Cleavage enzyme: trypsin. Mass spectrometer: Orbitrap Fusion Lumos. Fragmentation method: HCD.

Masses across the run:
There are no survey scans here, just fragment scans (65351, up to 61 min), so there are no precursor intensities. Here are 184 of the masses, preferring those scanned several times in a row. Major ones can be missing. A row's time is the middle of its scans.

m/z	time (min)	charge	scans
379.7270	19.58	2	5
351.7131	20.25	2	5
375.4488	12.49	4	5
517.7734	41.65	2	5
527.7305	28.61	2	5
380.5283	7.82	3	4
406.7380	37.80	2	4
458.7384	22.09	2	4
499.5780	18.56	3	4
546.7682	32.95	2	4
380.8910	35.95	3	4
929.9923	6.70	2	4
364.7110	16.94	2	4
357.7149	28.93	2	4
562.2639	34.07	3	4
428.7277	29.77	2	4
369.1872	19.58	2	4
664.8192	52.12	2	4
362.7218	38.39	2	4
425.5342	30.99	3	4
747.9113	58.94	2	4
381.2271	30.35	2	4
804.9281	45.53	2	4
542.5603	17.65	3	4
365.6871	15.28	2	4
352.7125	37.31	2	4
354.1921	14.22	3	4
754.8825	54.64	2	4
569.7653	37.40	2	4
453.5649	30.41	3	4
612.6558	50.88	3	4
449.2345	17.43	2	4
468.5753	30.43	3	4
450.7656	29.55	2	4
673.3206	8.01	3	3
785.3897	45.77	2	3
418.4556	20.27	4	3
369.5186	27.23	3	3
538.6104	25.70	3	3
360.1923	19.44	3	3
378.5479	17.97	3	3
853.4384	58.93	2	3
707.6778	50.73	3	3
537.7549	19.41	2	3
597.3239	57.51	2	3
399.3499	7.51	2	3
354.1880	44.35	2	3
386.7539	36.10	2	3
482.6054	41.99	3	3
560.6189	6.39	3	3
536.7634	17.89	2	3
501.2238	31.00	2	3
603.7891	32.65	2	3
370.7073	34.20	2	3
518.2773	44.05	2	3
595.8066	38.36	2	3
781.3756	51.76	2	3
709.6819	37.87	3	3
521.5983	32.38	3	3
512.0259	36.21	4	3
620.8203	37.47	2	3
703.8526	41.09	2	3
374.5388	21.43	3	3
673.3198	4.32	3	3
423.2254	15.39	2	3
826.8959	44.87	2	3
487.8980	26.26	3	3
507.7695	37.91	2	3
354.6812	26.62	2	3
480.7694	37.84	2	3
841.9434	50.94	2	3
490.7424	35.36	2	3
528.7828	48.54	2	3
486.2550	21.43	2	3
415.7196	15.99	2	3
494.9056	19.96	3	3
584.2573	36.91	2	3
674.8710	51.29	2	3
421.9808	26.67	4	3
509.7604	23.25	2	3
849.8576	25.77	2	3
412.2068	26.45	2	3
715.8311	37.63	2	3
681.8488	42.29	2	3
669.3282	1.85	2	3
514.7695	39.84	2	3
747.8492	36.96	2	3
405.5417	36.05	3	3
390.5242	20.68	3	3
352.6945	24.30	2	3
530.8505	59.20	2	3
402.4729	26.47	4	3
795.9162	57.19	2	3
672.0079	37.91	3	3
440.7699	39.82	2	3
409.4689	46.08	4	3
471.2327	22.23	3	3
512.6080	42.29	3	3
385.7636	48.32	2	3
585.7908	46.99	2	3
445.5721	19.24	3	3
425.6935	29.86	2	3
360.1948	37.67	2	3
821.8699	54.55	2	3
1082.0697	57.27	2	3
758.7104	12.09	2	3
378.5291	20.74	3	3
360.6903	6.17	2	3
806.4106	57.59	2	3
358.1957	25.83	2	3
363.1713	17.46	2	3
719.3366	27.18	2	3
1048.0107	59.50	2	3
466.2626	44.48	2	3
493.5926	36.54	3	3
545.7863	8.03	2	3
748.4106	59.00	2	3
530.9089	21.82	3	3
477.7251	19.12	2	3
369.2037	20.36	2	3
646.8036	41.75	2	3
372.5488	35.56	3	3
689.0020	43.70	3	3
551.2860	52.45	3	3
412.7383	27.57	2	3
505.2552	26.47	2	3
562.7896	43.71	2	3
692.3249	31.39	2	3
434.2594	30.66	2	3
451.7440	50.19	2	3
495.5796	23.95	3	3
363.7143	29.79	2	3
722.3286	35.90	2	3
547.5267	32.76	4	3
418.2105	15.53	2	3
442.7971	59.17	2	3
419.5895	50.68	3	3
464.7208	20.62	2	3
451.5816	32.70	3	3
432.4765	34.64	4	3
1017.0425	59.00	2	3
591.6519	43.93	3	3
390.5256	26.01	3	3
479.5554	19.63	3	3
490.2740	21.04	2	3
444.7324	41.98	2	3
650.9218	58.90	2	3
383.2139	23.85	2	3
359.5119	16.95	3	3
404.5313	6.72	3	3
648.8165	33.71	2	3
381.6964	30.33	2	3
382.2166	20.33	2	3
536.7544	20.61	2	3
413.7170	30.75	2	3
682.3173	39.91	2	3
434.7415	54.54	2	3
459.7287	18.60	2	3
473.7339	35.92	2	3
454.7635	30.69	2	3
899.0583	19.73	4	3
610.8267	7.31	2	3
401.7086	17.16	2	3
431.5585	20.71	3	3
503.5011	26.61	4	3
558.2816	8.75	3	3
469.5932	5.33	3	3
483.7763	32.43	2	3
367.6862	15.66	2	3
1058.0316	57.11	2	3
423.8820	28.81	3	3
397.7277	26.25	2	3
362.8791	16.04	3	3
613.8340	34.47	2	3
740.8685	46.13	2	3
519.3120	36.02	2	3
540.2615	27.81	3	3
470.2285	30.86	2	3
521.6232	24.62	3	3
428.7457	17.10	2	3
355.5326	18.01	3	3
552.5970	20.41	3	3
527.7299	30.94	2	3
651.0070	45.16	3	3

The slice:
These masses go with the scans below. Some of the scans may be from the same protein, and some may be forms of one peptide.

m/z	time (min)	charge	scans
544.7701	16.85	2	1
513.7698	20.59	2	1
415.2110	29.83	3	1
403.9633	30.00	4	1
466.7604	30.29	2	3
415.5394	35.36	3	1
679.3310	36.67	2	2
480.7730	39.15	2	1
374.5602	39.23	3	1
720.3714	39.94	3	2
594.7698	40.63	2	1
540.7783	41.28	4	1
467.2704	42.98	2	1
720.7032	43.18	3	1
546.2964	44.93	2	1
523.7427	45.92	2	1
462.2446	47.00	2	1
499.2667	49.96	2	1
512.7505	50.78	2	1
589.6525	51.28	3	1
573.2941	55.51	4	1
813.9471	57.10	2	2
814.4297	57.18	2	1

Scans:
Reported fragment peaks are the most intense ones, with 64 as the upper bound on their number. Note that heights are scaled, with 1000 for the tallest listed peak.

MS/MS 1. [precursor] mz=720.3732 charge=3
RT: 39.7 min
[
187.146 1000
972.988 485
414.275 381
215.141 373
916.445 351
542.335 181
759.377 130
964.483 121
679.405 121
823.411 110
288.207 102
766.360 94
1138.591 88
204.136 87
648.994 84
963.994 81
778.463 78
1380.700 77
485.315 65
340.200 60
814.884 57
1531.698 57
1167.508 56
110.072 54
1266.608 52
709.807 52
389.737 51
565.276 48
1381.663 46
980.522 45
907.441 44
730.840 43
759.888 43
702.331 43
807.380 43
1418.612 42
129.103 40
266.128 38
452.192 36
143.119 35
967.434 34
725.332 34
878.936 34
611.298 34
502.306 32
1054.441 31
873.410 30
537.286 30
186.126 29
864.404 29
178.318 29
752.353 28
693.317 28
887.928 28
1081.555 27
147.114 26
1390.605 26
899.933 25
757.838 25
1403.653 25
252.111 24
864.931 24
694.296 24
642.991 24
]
Ranked matches:
1. TIIGEGAHNQGTSDVHGAPLGK	near certain
Peaks accounted for:
  110.072 Imm-H
  129.103 y1-H2O
  147.114 y1
  186.126 y2-H2O
  187.146 a2
  204.136 y2
  215.141 b2
  252.111 internal HN
  266.128 internal GAH
  340.200 y7++
  389.737 y8++
  414.275 y4
  485.315 y5
  542.335 y6
  611.298 y19+++
  648.994 y20+++
  759.377 y15++
  778.463 y8
  823.411 y17++
  864.404 b18-H2O++
  873.410 b18++
  878.936 y18-H2O++
  887.928 y18++
  907.441 y19-H2O++
  916.445 y19++
  963.994 y20-H2O++
  964.483 y20-NH3++
  972.988 y20++
  980.522 y10
  1138.591 y12
  1266.608 b13
  1380.700 y14

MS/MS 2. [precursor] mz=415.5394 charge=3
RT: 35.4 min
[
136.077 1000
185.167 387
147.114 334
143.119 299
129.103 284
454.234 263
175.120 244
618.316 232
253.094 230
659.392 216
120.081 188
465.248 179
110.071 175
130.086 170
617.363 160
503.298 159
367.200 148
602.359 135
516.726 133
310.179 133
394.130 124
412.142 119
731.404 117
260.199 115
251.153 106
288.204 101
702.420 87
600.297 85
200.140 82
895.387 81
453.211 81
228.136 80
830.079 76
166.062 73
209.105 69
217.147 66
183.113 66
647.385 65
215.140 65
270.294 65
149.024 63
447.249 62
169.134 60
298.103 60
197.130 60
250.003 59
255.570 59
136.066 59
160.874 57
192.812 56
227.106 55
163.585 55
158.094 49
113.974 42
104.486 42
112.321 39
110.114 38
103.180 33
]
Ranked matches:
1. VIHN(deam)YYSGYK	likely
2. VLHN(deam)YYSGYK	long shot
Leucine and isoleucine cannot be told apart here.
Peaks accounted for, taking the likeliest candidate:
  110.071 Imm-H
  129.103 y1-H2O
  130.086 y1-NH3
  136.077 Imm-Y
  147.114 y1
  185.167 a2
  310.179 y2
  367.200 y3
  454.234 y4
  465.248 b4
  516.726 y8++
  895.387 y7

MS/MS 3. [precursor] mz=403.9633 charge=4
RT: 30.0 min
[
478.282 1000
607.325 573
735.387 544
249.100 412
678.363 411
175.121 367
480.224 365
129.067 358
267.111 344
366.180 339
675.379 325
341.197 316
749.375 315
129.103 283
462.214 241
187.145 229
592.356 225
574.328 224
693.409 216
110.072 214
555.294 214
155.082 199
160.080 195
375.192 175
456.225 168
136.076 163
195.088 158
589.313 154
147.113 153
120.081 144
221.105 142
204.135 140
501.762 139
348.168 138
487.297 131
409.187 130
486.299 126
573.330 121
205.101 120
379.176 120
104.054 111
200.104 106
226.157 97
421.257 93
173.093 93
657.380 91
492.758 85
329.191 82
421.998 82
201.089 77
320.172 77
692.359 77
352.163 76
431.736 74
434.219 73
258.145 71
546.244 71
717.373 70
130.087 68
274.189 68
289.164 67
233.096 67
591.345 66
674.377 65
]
Ranked matches:
1. EHVNIGTIGHVDHGK	near certain
Peaks accounted for:
  110.072 Imm-H
  129.103 y1-H2O
  130.087 y1-NH3
  147.113 y1
  204.135 y2
  249.100 b2-H2O
  267.111 b2
  341.197 y3
  348.168 b3-H2O
  352.163 internal HVD
  366.180 b3
  375.192 y7++
  409.187 internal GHVD
  431.736 y8++
  456.225 y4
  462.214 b4-H2O
  480.224 b4
  501.762 y10-H2O++
  555.294 y5
  692.359 y6
  749.375 y7

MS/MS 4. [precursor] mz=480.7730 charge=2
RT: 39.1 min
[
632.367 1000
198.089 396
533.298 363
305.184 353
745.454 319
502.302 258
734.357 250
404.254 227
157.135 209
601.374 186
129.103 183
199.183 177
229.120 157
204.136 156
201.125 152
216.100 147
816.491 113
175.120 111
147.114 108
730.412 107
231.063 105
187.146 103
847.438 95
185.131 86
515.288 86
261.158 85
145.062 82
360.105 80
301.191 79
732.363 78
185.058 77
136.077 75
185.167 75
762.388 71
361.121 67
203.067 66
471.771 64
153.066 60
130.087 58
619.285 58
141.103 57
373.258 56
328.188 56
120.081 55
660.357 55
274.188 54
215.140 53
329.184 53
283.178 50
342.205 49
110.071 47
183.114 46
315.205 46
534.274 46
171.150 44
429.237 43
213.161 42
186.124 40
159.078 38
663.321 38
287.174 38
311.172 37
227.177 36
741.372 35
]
Ranked matches:
1. GSAIVEVTGK	very likely
Peaks accounted for:
  129.103 y1-H2O
  130.087 y1-NH3
  145.062 b2
  147.114 y1
  157.135 internal AI-CO
  159.078 internal SA
  183.114 internal VT-H2O
  185.131 internal AI
  185.167 internal IV-CO
  186.124 y2-H2O
  198.089 b3-H2O
  201.125 internal VT
  204.136 y2
  213.161 internal IV
  216.100 b3
  229.120 internal VE
  287.174 y3-H2O
  301.191 a4
  305.184 y3
  311.172 b4-H2O
  328.188 internal VEV
  329.184 b4
  342.205 internal IVE
  404.254 y4
  429.237 internal VEVT
  471.771 precursor-H2O++
  515.288 y5-H2O
  533.298 y5
  632.367 y6
  745.454 y7
  816.491 y8

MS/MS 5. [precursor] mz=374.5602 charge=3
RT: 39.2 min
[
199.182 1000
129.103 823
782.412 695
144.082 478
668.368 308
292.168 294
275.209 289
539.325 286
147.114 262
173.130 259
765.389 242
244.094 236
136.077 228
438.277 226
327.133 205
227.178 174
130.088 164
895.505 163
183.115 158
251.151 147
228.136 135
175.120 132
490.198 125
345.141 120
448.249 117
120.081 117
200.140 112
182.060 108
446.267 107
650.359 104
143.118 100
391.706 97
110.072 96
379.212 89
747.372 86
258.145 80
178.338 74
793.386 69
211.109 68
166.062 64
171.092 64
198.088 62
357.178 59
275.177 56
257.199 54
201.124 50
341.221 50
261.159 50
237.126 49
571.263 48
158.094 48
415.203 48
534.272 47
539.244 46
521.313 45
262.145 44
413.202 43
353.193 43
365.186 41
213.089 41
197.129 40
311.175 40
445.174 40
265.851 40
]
Ranked matches:
1. LLLNETYKK	near certain
Peaks accounted for:
  129.103 y1-H2O
  130.088 y1-NH3
  136.077 Imm-Y
  147.114 y1
  199.182 a2
  200.140 internal LN-CO
  227.178 b2
  228.136 internal LN
  244.094 internal NE
  257.199 y2-H2O
  261.159 y4-H2O++
  275.209 y2
  292.168 internal YK
  341.221 internal LLN
  357.178 internal LNE
  391.706 y6++
  438.277 y3
  448.249 y7++
  521.313 y4-H2O
  539.325 y4
  650.359 y5-H2O
  668.368 y5
  765.389 y6-NH3
  782.412 y6
  895.505 y7

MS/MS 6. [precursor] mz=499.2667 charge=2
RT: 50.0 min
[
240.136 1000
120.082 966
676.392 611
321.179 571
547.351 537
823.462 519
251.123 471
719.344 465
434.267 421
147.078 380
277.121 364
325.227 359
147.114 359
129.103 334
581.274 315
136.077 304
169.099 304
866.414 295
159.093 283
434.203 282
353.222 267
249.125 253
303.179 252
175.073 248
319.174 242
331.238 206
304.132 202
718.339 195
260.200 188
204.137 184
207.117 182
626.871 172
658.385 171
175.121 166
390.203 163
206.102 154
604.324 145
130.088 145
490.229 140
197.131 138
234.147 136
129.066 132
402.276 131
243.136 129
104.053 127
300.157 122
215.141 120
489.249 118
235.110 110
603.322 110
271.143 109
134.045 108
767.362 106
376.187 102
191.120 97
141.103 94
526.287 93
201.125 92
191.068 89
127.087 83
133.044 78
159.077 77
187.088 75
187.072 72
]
Ranked matches:
1. SSFEIISSK	near certain
Peaks accounted for:
  120.082 Imm-F
  129.103 y1-H2O
  130.088 y1-NH3
  147.078 a2
  147.114 y1
  175.073 b2
  234.147 y2
  304.132 b3-H2O
  321.179 y3
  390.203 internal FEI
  434.267 y4
  547.351 y5
  658.385 y6-H2O
  676.392 y6
  823.462 y7

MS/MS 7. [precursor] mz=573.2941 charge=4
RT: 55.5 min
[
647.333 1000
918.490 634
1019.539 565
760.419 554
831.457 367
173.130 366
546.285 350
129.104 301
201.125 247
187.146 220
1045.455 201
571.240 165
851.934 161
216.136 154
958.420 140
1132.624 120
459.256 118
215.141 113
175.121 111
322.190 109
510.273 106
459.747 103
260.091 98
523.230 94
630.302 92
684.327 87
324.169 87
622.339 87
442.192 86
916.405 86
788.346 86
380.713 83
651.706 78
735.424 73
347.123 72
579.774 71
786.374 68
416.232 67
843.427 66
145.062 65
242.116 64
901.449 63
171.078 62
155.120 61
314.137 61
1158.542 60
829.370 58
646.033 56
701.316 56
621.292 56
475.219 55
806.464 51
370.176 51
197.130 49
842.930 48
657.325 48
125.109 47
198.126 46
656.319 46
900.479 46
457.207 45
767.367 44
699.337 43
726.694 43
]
Ranked matches:
1. LSGDSKPTDQELTSAITSHFR	near certain
Peaks accounted for:
  145.062 internal SG
  173.130 a2
  175.121 y1
  187.146 internal LT-CO
  197.130 internal LT-H2O
  198.126 internal SK-H2O
  201.125 b2
  215.141 internal LT
  216.136 internal SK
  260.091 internal SGD
  314.137 internal PTD
  322.190 y2
  324.169 y5++
  347.123 internal SGDS
  380.713 y6++
  416.232 y7++
  459.256 y3
  459.747 y8++
  510.273 y9++
  546.285 y4
  571.240 internal PTDQE
  579.774 b11++
  630.302 y5-NH3
  647.333 y5
  684.327 internal PTDQEL
  760.419 y6
  831.457 y7
  842.930 y15-H2O++
  843.427 y15-NH3++
  851.934 y15++
  900.479 y8-H2O
  918.490 y8
  1019.539 y9
  1132.624 y10
  1158.542 b11

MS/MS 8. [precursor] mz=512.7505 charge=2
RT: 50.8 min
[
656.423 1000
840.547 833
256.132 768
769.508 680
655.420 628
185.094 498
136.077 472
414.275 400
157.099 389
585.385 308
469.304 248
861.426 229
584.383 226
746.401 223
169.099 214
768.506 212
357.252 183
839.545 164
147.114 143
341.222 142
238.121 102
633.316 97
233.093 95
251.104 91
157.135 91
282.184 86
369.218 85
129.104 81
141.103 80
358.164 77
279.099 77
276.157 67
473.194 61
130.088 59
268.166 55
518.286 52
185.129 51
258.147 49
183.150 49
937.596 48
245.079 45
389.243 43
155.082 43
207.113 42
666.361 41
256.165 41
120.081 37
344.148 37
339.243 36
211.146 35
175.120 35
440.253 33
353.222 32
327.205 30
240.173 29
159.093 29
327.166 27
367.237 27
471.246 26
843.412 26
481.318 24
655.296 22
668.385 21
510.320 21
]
Ranked matches:
1. YDLDEIEK	near certain
Peaks accounted for:
  129.104 y1-H2O
  130.088 y1-NH3
  136.077 Imm-Y
  147.114 y1
  251.104 a2
  258.147 y2-H2O
  276.157 y2
  279.099 b2
  389.243 y3
  518.286 y4
  633.316 y5
  746.401 y6
  843.412 y7-H2O
  861.426 y7
Likely also present: SPAIAAVGPIK (2+, m/z 512.32): b2 185.094, b3 256.132, y3 357.252, b4 369.218, y4 414.275, b5 440.253, y6 584.383, y7 655.420, y8 768.506, y9 839.545

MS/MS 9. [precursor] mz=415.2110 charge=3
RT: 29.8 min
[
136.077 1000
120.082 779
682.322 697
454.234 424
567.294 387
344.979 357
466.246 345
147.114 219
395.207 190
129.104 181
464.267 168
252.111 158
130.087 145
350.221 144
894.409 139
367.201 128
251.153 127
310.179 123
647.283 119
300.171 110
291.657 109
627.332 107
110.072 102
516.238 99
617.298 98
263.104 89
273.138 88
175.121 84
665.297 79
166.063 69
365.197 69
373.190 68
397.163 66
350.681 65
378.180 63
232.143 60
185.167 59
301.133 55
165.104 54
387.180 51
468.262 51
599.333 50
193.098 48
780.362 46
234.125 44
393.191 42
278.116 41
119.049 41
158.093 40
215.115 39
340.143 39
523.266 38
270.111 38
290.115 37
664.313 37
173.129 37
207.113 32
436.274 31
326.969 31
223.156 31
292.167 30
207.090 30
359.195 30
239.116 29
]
Ranked matches:
1. VIHNYYSGYK	very likely
2. VLHNYYSGYK	long shot
Leucine and isoleucine cannot be told apart here.
Peaks accounted for, taking the likeliest candidate:
  110.072 Imm-H
  129.104 y1-H2O
  130.087 y1-NH3
  136.077 Imm-Y
  147.114 y1
  185.167 a2
  292.167 y2-H2O
  310.179 y2
  350.221 b3
  365.197 internal IHN
  367.201 y3
  436.274 a4
  454.234 y4
  464.267 b4
  516.238 y8++
  599.333 a5
  617.298 y5
  627.332 b5
  780.362 y6
  894.409 y7
Likely also present: FDTAYGR (2+, m/z 415.20): y1 175.121, y2 232.143, b2 263.104, y3 395.207, y4 466.246, y5 567.294, y6 682.322

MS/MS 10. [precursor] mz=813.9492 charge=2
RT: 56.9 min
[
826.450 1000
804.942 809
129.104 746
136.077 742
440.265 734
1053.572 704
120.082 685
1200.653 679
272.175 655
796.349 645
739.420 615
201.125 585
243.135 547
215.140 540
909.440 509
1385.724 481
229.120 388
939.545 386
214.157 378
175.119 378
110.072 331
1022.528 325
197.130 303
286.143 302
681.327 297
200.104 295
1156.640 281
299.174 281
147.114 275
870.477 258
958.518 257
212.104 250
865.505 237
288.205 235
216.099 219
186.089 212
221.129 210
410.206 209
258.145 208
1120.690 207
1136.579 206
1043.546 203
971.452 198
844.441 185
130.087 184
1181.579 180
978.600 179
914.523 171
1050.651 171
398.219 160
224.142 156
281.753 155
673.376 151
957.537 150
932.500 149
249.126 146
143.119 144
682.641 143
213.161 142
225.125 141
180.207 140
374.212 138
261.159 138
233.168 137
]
Ranked matches:
1. QLGQFNLSGIEPAPR	very likely
Peaks accounted for:
  120.082 Imm-F
  175.119 y1
  214.157 a2
  224.142 b2-H2O
  225.125 b2-NH3
  258.145 internal LSG
  272.175 y2
  299.174 b3
  410.206 b4-NH3
  440.265 y4
  739.420 y7
  804.942 precursor-H2O++
  826.450 y8
  939.545 y9
  1053.572 y10
  1200.653 y11
  1385.724 y13

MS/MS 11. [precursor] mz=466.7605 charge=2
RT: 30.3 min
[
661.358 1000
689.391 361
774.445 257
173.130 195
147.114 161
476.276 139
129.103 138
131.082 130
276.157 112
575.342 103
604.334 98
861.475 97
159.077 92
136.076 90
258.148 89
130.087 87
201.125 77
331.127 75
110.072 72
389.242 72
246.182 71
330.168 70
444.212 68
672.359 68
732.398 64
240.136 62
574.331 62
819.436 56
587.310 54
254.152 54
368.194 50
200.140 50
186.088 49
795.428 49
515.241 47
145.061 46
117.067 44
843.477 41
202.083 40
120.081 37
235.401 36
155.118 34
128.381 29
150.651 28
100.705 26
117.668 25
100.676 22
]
Ranked matches:
1. ASIGQSLEK	near certain
Peaks accounted for:
  129.103 y1-H2O
  130.087 y1-NH3
  131.082 a2
  147.114 y1
  159.077 b2
  173.130 internal SI-CO
  186.088 internal GQ
  201.125 internal SI
  254.152 b3-H2O
  258.148 y2-H2O
  276.157 y2
  330.168 internal SLE
  389.242 y3
  476.276 y4
  587.310 y5-NH3
  604.334 y5
  661.358 y6
  774.445 y7
  861.475 y8

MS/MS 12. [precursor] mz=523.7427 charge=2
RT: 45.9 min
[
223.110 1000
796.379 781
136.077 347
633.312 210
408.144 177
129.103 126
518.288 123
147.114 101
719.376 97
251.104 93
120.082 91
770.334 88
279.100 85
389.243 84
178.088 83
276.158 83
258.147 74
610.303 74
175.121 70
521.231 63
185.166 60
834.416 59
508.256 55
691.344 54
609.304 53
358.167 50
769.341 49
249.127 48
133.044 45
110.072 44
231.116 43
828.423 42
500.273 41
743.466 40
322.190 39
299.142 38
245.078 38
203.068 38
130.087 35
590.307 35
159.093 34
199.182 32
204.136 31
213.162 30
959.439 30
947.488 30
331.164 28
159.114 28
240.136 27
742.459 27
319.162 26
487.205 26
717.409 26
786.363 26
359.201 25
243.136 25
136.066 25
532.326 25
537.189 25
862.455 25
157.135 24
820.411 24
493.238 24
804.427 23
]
Ranked matches:
1. SYYDELQ(deam)K	near certain
Peaks accounted for:
  129.103 y1-H2O
  130.087 y1-NH3
  136.077 Imm-Y
  147.114 y1
  223.110 a2
  243.136 internal EL
  245.078 internal DE
  251.104 b2
  258.147 y2-H2O
  276.158 y2
  279.100 internal YD
  389.243 y3
  408.144 internal YDE
  487.205 internal DELQ(deam)
  500.273 y4-H2O
  518.288 y4
  521.231 internal YDEL
  633.312 y5
  796.379 y6
  959.439 y7

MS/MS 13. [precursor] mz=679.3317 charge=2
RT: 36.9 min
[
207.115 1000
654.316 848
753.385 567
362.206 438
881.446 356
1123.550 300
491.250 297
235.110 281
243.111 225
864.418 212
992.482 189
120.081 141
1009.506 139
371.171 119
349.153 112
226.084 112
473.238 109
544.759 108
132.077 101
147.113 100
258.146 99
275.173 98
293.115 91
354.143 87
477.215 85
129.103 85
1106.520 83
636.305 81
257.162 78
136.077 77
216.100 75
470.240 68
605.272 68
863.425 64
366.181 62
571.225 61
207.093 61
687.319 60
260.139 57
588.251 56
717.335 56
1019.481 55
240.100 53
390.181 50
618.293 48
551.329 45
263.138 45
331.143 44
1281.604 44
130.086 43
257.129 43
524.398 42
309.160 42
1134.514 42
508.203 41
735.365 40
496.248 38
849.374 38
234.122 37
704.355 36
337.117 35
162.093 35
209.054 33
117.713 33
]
Ranked matches:
1. SFNQQVYESQK	near certain
Peaks accounted for:
  120.081 Imm-F
  129.103 y1-H2O
  130.086 y1-NH3
  136.077 Imm-Y
  147.113 y1
  207.115 a2
  216.100 internal SQ
  235.110 b2
  243.111 internal NQ
  257.129 internal QQ
  257.162 y2-H2O
  258.146 y2-NH3
  275.173 y2
  293.115 internal YE
  331.143 b3-H2O
  349.153 b3
  362.206 y3
  371.171 internal NQQ
  390.181 internal FNQ
  470.240 internal NQQV
  473.238 y4-H2O
  477.215 b4
  491.250 y4
  496.248 y8-H2O++
  588.251 b5-NH3
  605.272 b5
  636.305 y5-H2O
  654.316 y5
  687.319 b6-NH3
  735.365 y6-H2O
  753.385 y6
  863.425 y7-H2O
  864.418 y7-NH3
  881.446 y7
  992.482 y8-NH3
  1009.506 y8
  1106.520 y9-NH3
  1123.550 y9

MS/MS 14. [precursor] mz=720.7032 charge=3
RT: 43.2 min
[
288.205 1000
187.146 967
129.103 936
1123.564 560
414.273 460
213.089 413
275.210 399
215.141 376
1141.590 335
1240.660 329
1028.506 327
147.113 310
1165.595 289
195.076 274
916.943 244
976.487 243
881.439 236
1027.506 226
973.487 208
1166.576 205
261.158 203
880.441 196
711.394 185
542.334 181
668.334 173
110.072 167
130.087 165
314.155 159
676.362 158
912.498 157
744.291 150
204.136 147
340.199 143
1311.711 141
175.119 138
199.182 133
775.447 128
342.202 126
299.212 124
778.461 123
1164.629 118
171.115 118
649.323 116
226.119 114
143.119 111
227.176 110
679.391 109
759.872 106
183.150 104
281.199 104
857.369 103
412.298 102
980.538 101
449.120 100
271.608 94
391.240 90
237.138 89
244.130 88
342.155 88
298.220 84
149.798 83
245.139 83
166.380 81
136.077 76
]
Relative to scan 1, the neutral mass is about 0.99 Da heavier. The peaks in common include that scan's b2, y1, y2, y4, y6, y7++ and y8. Moved by the same mass, divided by the ion's charge: scan 1's y15++ to 759.872, y19++ to 916.943, y20++ to 973.487, y20+++ to 649.323.
Ranked matches:
1. TIIGEGAHN(deam)QGTSDVHGAPLGK	toss-up
2. TIIGEGAHNQ(deam)GTSDVHGAPLGK	long shot
Positional isomers that this scan does not fully resolve.
Peaks accounted for, taking the likeliest candidate:
  110.072 Imm-H
  129.103 y1-H2O
  130.087 y1-NH3
  147.113 y1
  187.146 a2
  204.136 y2
  215.141 b2
  226.119 internal GAP
  299.212 y3-H2O
  340.199 y7++
  414.273 y4
  542.334 y6
  649.323 y20+++
  679.391 y7
  759.872 y15++
  778.461 y8
  916.943 y19++
  973.487 y20++

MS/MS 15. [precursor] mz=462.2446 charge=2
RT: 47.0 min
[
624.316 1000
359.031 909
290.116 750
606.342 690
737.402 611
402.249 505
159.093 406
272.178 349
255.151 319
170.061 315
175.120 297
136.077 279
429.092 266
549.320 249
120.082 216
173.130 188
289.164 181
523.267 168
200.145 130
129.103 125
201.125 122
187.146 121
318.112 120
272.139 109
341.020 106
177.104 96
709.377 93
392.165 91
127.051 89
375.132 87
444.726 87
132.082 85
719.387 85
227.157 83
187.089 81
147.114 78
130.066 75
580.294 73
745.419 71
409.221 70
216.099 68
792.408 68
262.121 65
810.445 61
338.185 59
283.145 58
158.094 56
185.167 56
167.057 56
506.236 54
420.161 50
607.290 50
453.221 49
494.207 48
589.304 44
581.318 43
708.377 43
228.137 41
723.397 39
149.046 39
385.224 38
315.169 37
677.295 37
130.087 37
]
Ranked matches:
1. WLTNYAR	near certain
Peaks accounted for:
  136.077 Imm-Y
  158.094 y1-NH3
  159.093 Imm-W
  175.120 y1
  272.178 a2
  409.221 y3
  506.236 y4-NH3
  523.267 y4
  607.290 y5-NH3
  624.316 y5
  719.387 y6-H2O
  737.402 y6

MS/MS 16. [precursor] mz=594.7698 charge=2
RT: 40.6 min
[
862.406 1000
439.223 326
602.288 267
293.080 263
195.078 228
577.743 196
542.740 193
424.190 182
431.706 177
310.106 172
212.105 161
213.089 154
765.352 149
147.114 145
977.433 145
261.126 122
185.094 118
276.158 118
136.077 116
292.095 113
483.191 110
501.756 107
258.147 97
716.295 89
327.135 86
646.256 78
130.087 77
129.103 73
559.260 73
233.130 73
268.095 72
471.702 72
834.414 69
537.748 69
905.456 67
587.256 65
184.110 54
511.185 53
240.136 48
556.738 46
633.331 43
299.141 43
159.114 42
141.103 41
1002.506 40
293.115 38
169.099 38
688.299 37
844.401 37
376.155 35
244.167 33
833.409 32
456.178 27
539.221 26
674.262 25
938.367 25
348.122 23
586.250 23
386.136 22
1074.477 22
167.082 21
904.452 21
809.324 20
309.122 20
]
Ranked matches:
1. NPDPYYYEK	near certain
Peaks accounted for:
  129.103 y1-H2O
  130.087 y1-NH3
  136.077 Imm-Y
  147.114 y1
  184.110 a2
  185.094 internal PD-CO
  195.078 b2-NH3
  212.105 b2
  213.089 internal PD
  233.130 internal PY-CO
  258.147 y2-H2O
  261.126 internal PY
  276.158 y2
  293.115 internal YE
  299.141 a3
  309.122 b3-H2O
  310.106 b3-NH3
  327.135 b3
  376.155 internal DPY
  424.190 b4
  431.706 y6++
  439.223 y3
  456.178 internal YYE
  537.748 y8++
  539.221 internal DPYY
  559.260 a5
  586.250 precursor-NH3++
  587.256 b5
  602.288 y4
  716.295 internal PYYYE
  765.352 y5
  844.401 y6-H2O
  862.406 y6
  977.433 y7

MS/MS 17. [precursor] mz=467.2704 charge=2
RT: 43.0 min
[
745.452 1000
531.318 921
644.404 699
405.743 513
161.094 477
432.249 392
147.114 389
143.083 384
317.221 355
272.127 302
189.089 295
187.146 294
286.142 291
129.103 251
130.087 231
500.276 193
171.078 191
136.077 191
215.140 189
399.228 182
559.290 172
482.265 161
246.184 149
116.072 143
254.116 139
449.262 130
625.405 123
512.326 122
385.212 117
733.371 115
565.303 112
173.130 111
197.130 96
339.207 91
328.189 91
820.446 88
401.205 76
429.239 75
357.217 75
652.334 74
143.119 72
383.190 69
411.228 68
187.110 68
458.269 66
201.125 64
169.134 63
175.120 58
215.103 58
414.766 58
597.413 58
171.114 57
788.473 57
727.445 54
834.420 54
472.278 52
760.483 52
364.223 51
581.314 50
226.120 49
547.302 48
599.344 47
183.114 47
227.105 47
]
Ranked matches:
1. STTLVDAVK	near certain
Peaks accounted for:
  129.103 y1-H2O
  130.087 y1-NH3
  143.119 internal AV-CO
  147.114 y1
  161.094 a2
  171.078 b2-H2O
  171.114 internal AV
  187.110 internal VD-CO
  187.146 internal TL-CO
  189.089 b2
  197.130 internal TL-H2O
  215.103 internal VD
  215.140 internal TL
  246.184 y2
  272.127 b3-H2O
  286.142 internal VDA
  317.221 y3
  328.189 internal LVD
  364.223 y7-H2O++
  385.212 b4-H2O
  399.228 internal LVDA
  429.239 internal TLVD
  432.249 y4
  458.269 precursor-H2O++
  531.318 y5
  644.404 y6
  727.445 y7-H2O
  745.452 y7

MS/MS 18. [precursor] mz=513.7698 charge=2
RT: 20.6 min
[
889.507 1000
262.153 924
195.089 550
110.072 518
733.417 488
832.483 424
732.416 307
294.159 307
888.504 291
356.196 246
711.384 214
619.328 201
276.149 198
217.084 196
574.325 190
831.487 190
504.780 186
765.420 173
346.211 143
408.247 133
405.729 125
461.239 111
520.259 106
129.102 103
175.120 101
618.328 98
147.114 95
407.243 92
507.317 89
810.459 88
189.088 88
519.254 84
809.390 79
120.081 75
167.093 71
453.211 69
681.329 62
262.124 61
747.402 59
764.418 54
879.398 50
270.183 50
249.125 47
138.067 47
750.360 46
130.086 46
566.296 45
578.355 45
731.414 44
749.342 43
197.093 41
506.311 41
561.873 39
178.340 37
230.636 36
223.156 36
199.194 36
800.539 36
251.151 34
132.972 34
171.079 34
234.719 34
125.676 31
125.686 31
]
Ranked matches:
1. SQ(deam)VHLDAGAK	near certain
Peaks accounted for:
  110.072 Imm-H
  129.102 y1-H2O
  130.086 y1-NH3
  147.114 y1
  189.088 a2
  217.084 b2
  346.211 y4
  356.196 y7++
  405.729 y8++
  453.211 b4
  461.239 y5
  566.296 b5
  574.325 y6
  681.329 b6
  711.384 y7
  809.390 b8
  810.459 y8

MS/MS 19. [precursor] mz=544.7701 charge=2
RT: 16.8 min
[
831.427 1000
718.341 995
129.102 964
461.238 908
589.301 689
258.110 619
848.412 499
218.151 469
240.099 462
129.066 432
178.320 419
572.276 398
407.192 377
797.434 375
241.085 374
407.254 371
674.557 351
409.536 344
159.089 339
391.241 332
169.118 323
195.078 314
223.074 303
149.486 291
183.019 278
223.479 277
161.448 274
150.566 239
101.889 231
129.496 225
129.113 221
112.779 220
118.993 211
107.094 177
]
Ranked matches:
1. EQIEQGADAK	near certain
Peaks accounted for:
  129.066 internal GA
  129.102 y1-H2O
  218.151 y2
  240.099 b2-H2O
  241.085 b2-NH3
  258.110 b2
  461.238 y5
  572.276 y6-NH3
  589.301 y6
  718.341 y7
  831.427 y8

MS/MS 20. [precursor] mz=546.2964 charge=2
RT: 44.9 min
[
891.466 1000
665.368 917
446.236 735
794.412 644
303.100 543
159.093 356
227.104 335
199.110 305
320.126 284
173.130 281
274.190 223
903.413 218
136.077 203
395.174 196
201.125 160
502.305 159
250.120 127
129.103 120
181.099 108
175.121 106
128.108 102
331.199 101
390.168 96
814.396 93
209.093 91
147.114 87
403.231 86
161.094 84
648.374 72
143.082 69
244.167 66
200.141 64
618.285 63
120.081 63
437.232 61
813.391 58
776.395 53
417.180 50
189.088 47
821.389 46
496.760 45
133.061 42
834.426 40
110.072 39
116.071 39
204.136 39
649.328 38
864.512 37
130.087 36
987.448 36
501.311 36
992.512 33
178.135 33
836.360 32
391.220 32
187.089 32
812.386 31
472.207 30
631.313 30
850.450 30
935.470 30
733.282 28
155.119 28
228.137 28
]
Ranked matches:
1. VTPEYVQ(deam)VR	near certain
Peaks accounted for:
  136.077 Imm-Y
  173.130 a2
  175.121 y1
  181.099 internal TP-H2O
  199.110 internal TP
  201.125 b2
  209.093 internal PE-H2O
  227.104 internal PE
  274.190 y2
  390.168 internal PEY
  403.231 y3
  437.232 y7-H2O++
  446.236 y7++
  496.760 y8++
  502.305 y4
  618.285 internal PEYVQ(deam)
  665.368 y5
  776.395 y6-H2O
  794.412 y6
  891.466 y7
  992.512 y8

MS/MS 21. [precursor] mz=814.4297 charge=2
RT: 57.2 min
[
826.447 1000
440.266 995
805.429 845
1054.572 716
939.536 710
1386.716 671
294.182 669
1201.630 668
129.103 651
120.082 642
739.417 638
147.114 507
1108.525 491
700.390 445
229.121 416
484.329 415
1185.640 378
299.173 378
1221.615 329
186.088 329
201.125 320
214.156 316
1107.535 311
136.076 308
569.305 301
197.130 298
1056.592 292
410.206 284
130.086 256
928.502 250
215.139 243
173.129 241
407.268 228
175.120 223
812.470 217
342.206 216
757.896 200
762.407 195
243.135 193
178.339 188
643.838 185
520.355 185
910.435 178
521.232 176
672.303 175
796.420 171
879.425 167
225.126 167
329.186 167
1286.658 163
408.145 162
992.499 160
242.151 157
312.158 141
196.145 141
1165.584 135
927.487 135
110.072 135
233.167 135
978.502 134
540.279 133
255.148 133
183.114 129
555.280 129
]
Compared with scan 10, the neutral mass is about 0.96 Da heavier. The peaks in common include scan 10's b3, y1, y4, y7, y8 and y9. Moved by the same mass: scan 10's y11 to 1201.630, y13 to 1386.716.
Ranked matches:
1. QLGQFN(deam)LSGIEPAPR	near certain
Peaks accounted for:
  120.082 Imm-F
  173.129 internal LS-CO
  175.120 y1
  183.114 internal LS-H2O
  186.088 internal GQ
  201.125 internal LS
  214.156 a2
  215.139 internal IE-CO
  225.126 b2-NH3
  229.121 internal N(deam)L
  242.151 b2
  243.135 internal IE
  255.148 y2-NH3
  299.173 b3
  410.206 b4-NH3
  440.266 y4
  569.305 y5
  672.303 b6-NH3
  739.417 y7
  805.429 precursor-H2O++
  826.447 y8
  939.536 y9
  1054.572 y10
  1201.630 y11
  1386.716 y13

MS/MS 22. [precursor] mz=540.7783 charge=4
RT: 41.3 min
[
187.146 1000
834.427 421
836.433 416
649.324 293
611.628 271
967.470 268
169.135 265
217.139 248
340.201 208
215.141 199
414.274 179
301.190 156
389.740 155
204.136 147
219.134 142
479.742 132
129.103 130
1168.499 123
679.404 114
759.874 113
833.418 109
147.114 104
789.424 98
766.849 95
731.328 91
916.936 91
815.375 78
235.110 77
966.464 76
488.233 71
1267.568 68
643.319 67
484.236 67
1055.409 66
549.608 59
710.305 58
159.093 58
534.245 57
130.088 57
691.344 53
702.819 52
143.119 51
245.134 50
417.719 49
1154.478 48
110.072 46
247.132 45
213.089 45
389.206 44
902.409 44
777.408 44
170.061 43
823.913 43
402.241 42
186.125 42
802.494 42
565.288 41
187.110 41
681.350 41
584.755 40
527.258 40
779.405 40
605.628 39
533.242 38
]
Ranked matches:
1. TIIGEGAHNQ(deam)GTSDVHGAPLGK	toss-up
2. TIIGEGAHN(deam)QGTSDVHGAPLGK	toss-up
Positional isomers that this scan does not fully resolve.
Peaks accounted for, taking the likeliest candidate:
  110.072 Imm-H
  129.103 y1-H2O
  130.088 y1-NH3
  147.114 y1
  186.125 y2-H2O
  187.110 y2-NH3
  187.146 a2
  204.136 y2
  215.141 b2
  340.201 y7++
  389.740 y8++
  414.274 y4
  549.608 y17+++
  611.628 y19+++
  649.324 y20+++
  691.344 y14++
  759.874 y15++
  779.405 b8
  823.913 y17++
  916.936 y19++

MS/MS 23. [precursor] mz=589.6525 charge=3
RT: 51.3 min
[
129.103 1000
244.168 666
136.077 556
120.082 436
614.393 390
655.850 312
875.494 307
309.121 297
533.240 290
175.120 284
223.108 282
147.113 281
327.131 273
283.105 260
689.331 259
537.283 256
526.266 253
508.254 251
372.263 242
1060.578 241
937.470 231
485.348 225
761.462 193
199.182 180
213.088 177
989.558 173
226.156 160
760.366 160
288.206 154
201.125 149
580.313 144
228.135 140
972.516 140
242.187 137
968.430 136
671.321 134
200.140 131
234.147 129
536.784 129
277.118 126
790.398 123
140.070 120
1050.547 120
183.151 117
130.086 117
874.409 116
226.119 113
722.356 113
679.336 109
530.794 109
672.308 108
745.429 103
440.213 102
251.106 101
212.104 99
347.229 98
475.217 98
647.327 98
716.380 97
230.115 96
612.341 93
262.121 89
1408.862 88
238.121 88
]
Ranked matches:
1. QTNLSYANNFEIKPK	very likely
Peaks accounted for:
  120.082 Imm-F
  129.103 y1-H2O
  130.086 y1-NH3
  136.077 Imm-Y
  147.113 y1
  200.140 internal NL-CO
  201.125 internal LS
  212.104 b2-H2O
  213.088 b2-NH3
  223.108 internal SY-CO
  226.156 y2-H2O
  228.135 internal NL
  230.115 b2
  242.187 internal IK
  244.168 y2
  251.106 internal SY
  262.121 internal NF
  277.118 internal FE
  327.131 b3-NH3
  372.263 y3
  440.213 b4-NH3
  485.348 y4
  526.266 b5-H2O
  530.794 y9++
  614.393 y5
  647.327 y11-NH3++
  655.850 y11++
  689.331 b6-H2O
  760.366 b7-H2O
  761.462 y6
  874.409 b8-H2O
  875.494 y7
  972.516 y8-NH3
  989.558 y8
  1060.578 y9

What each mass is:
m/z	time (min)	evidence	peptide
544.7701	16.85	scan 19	EQIEQGADAK
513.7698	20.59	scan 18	SQ(deam)VHLDAGAK
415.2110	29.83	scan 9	VIHNYYSGYK
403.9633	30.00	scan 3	EHVNIGTIGHVDHGK
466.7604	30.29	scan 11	ASIGQSLEK
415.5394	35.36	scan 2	VIHN(deam)YYSGYK (I or L uncertain)
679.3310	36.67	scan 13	SFNQQVYESQK
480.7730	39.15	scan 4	GSAIVEVTGK
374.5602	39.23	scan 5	LLLNETYKK
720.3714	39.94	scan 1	TIIGEGAHNQGTSDVHGAPLGK
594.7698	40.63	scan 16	NPDPYYYEK
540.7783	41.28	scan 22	TIIGEGAHNQ(deam)GTSDVHGAPLGK (site uncertain)
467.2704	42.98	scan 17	STTLVDAVK
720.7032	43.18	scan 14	TIIGEGAHN(deam)QGTSDVHGAPLGK (site uncertain)
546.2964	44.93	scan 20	VTPEYVQ(deam)VR
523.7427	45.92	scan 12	SYYDELQ(deam)K
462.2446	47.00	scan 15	WLTNYAR
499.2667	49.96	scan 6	SSFEIISSK
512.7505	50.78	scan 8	YDLDEIEK
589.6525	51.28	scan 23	QTNLSYANNFEIKPK
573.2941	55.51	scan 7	LSGDSKPTDQELTSAITSHFR
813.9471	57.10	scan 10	QLGQFNLSGIEPAPR
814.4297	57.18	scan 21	QLGQFN(deam)LSGIEPAPR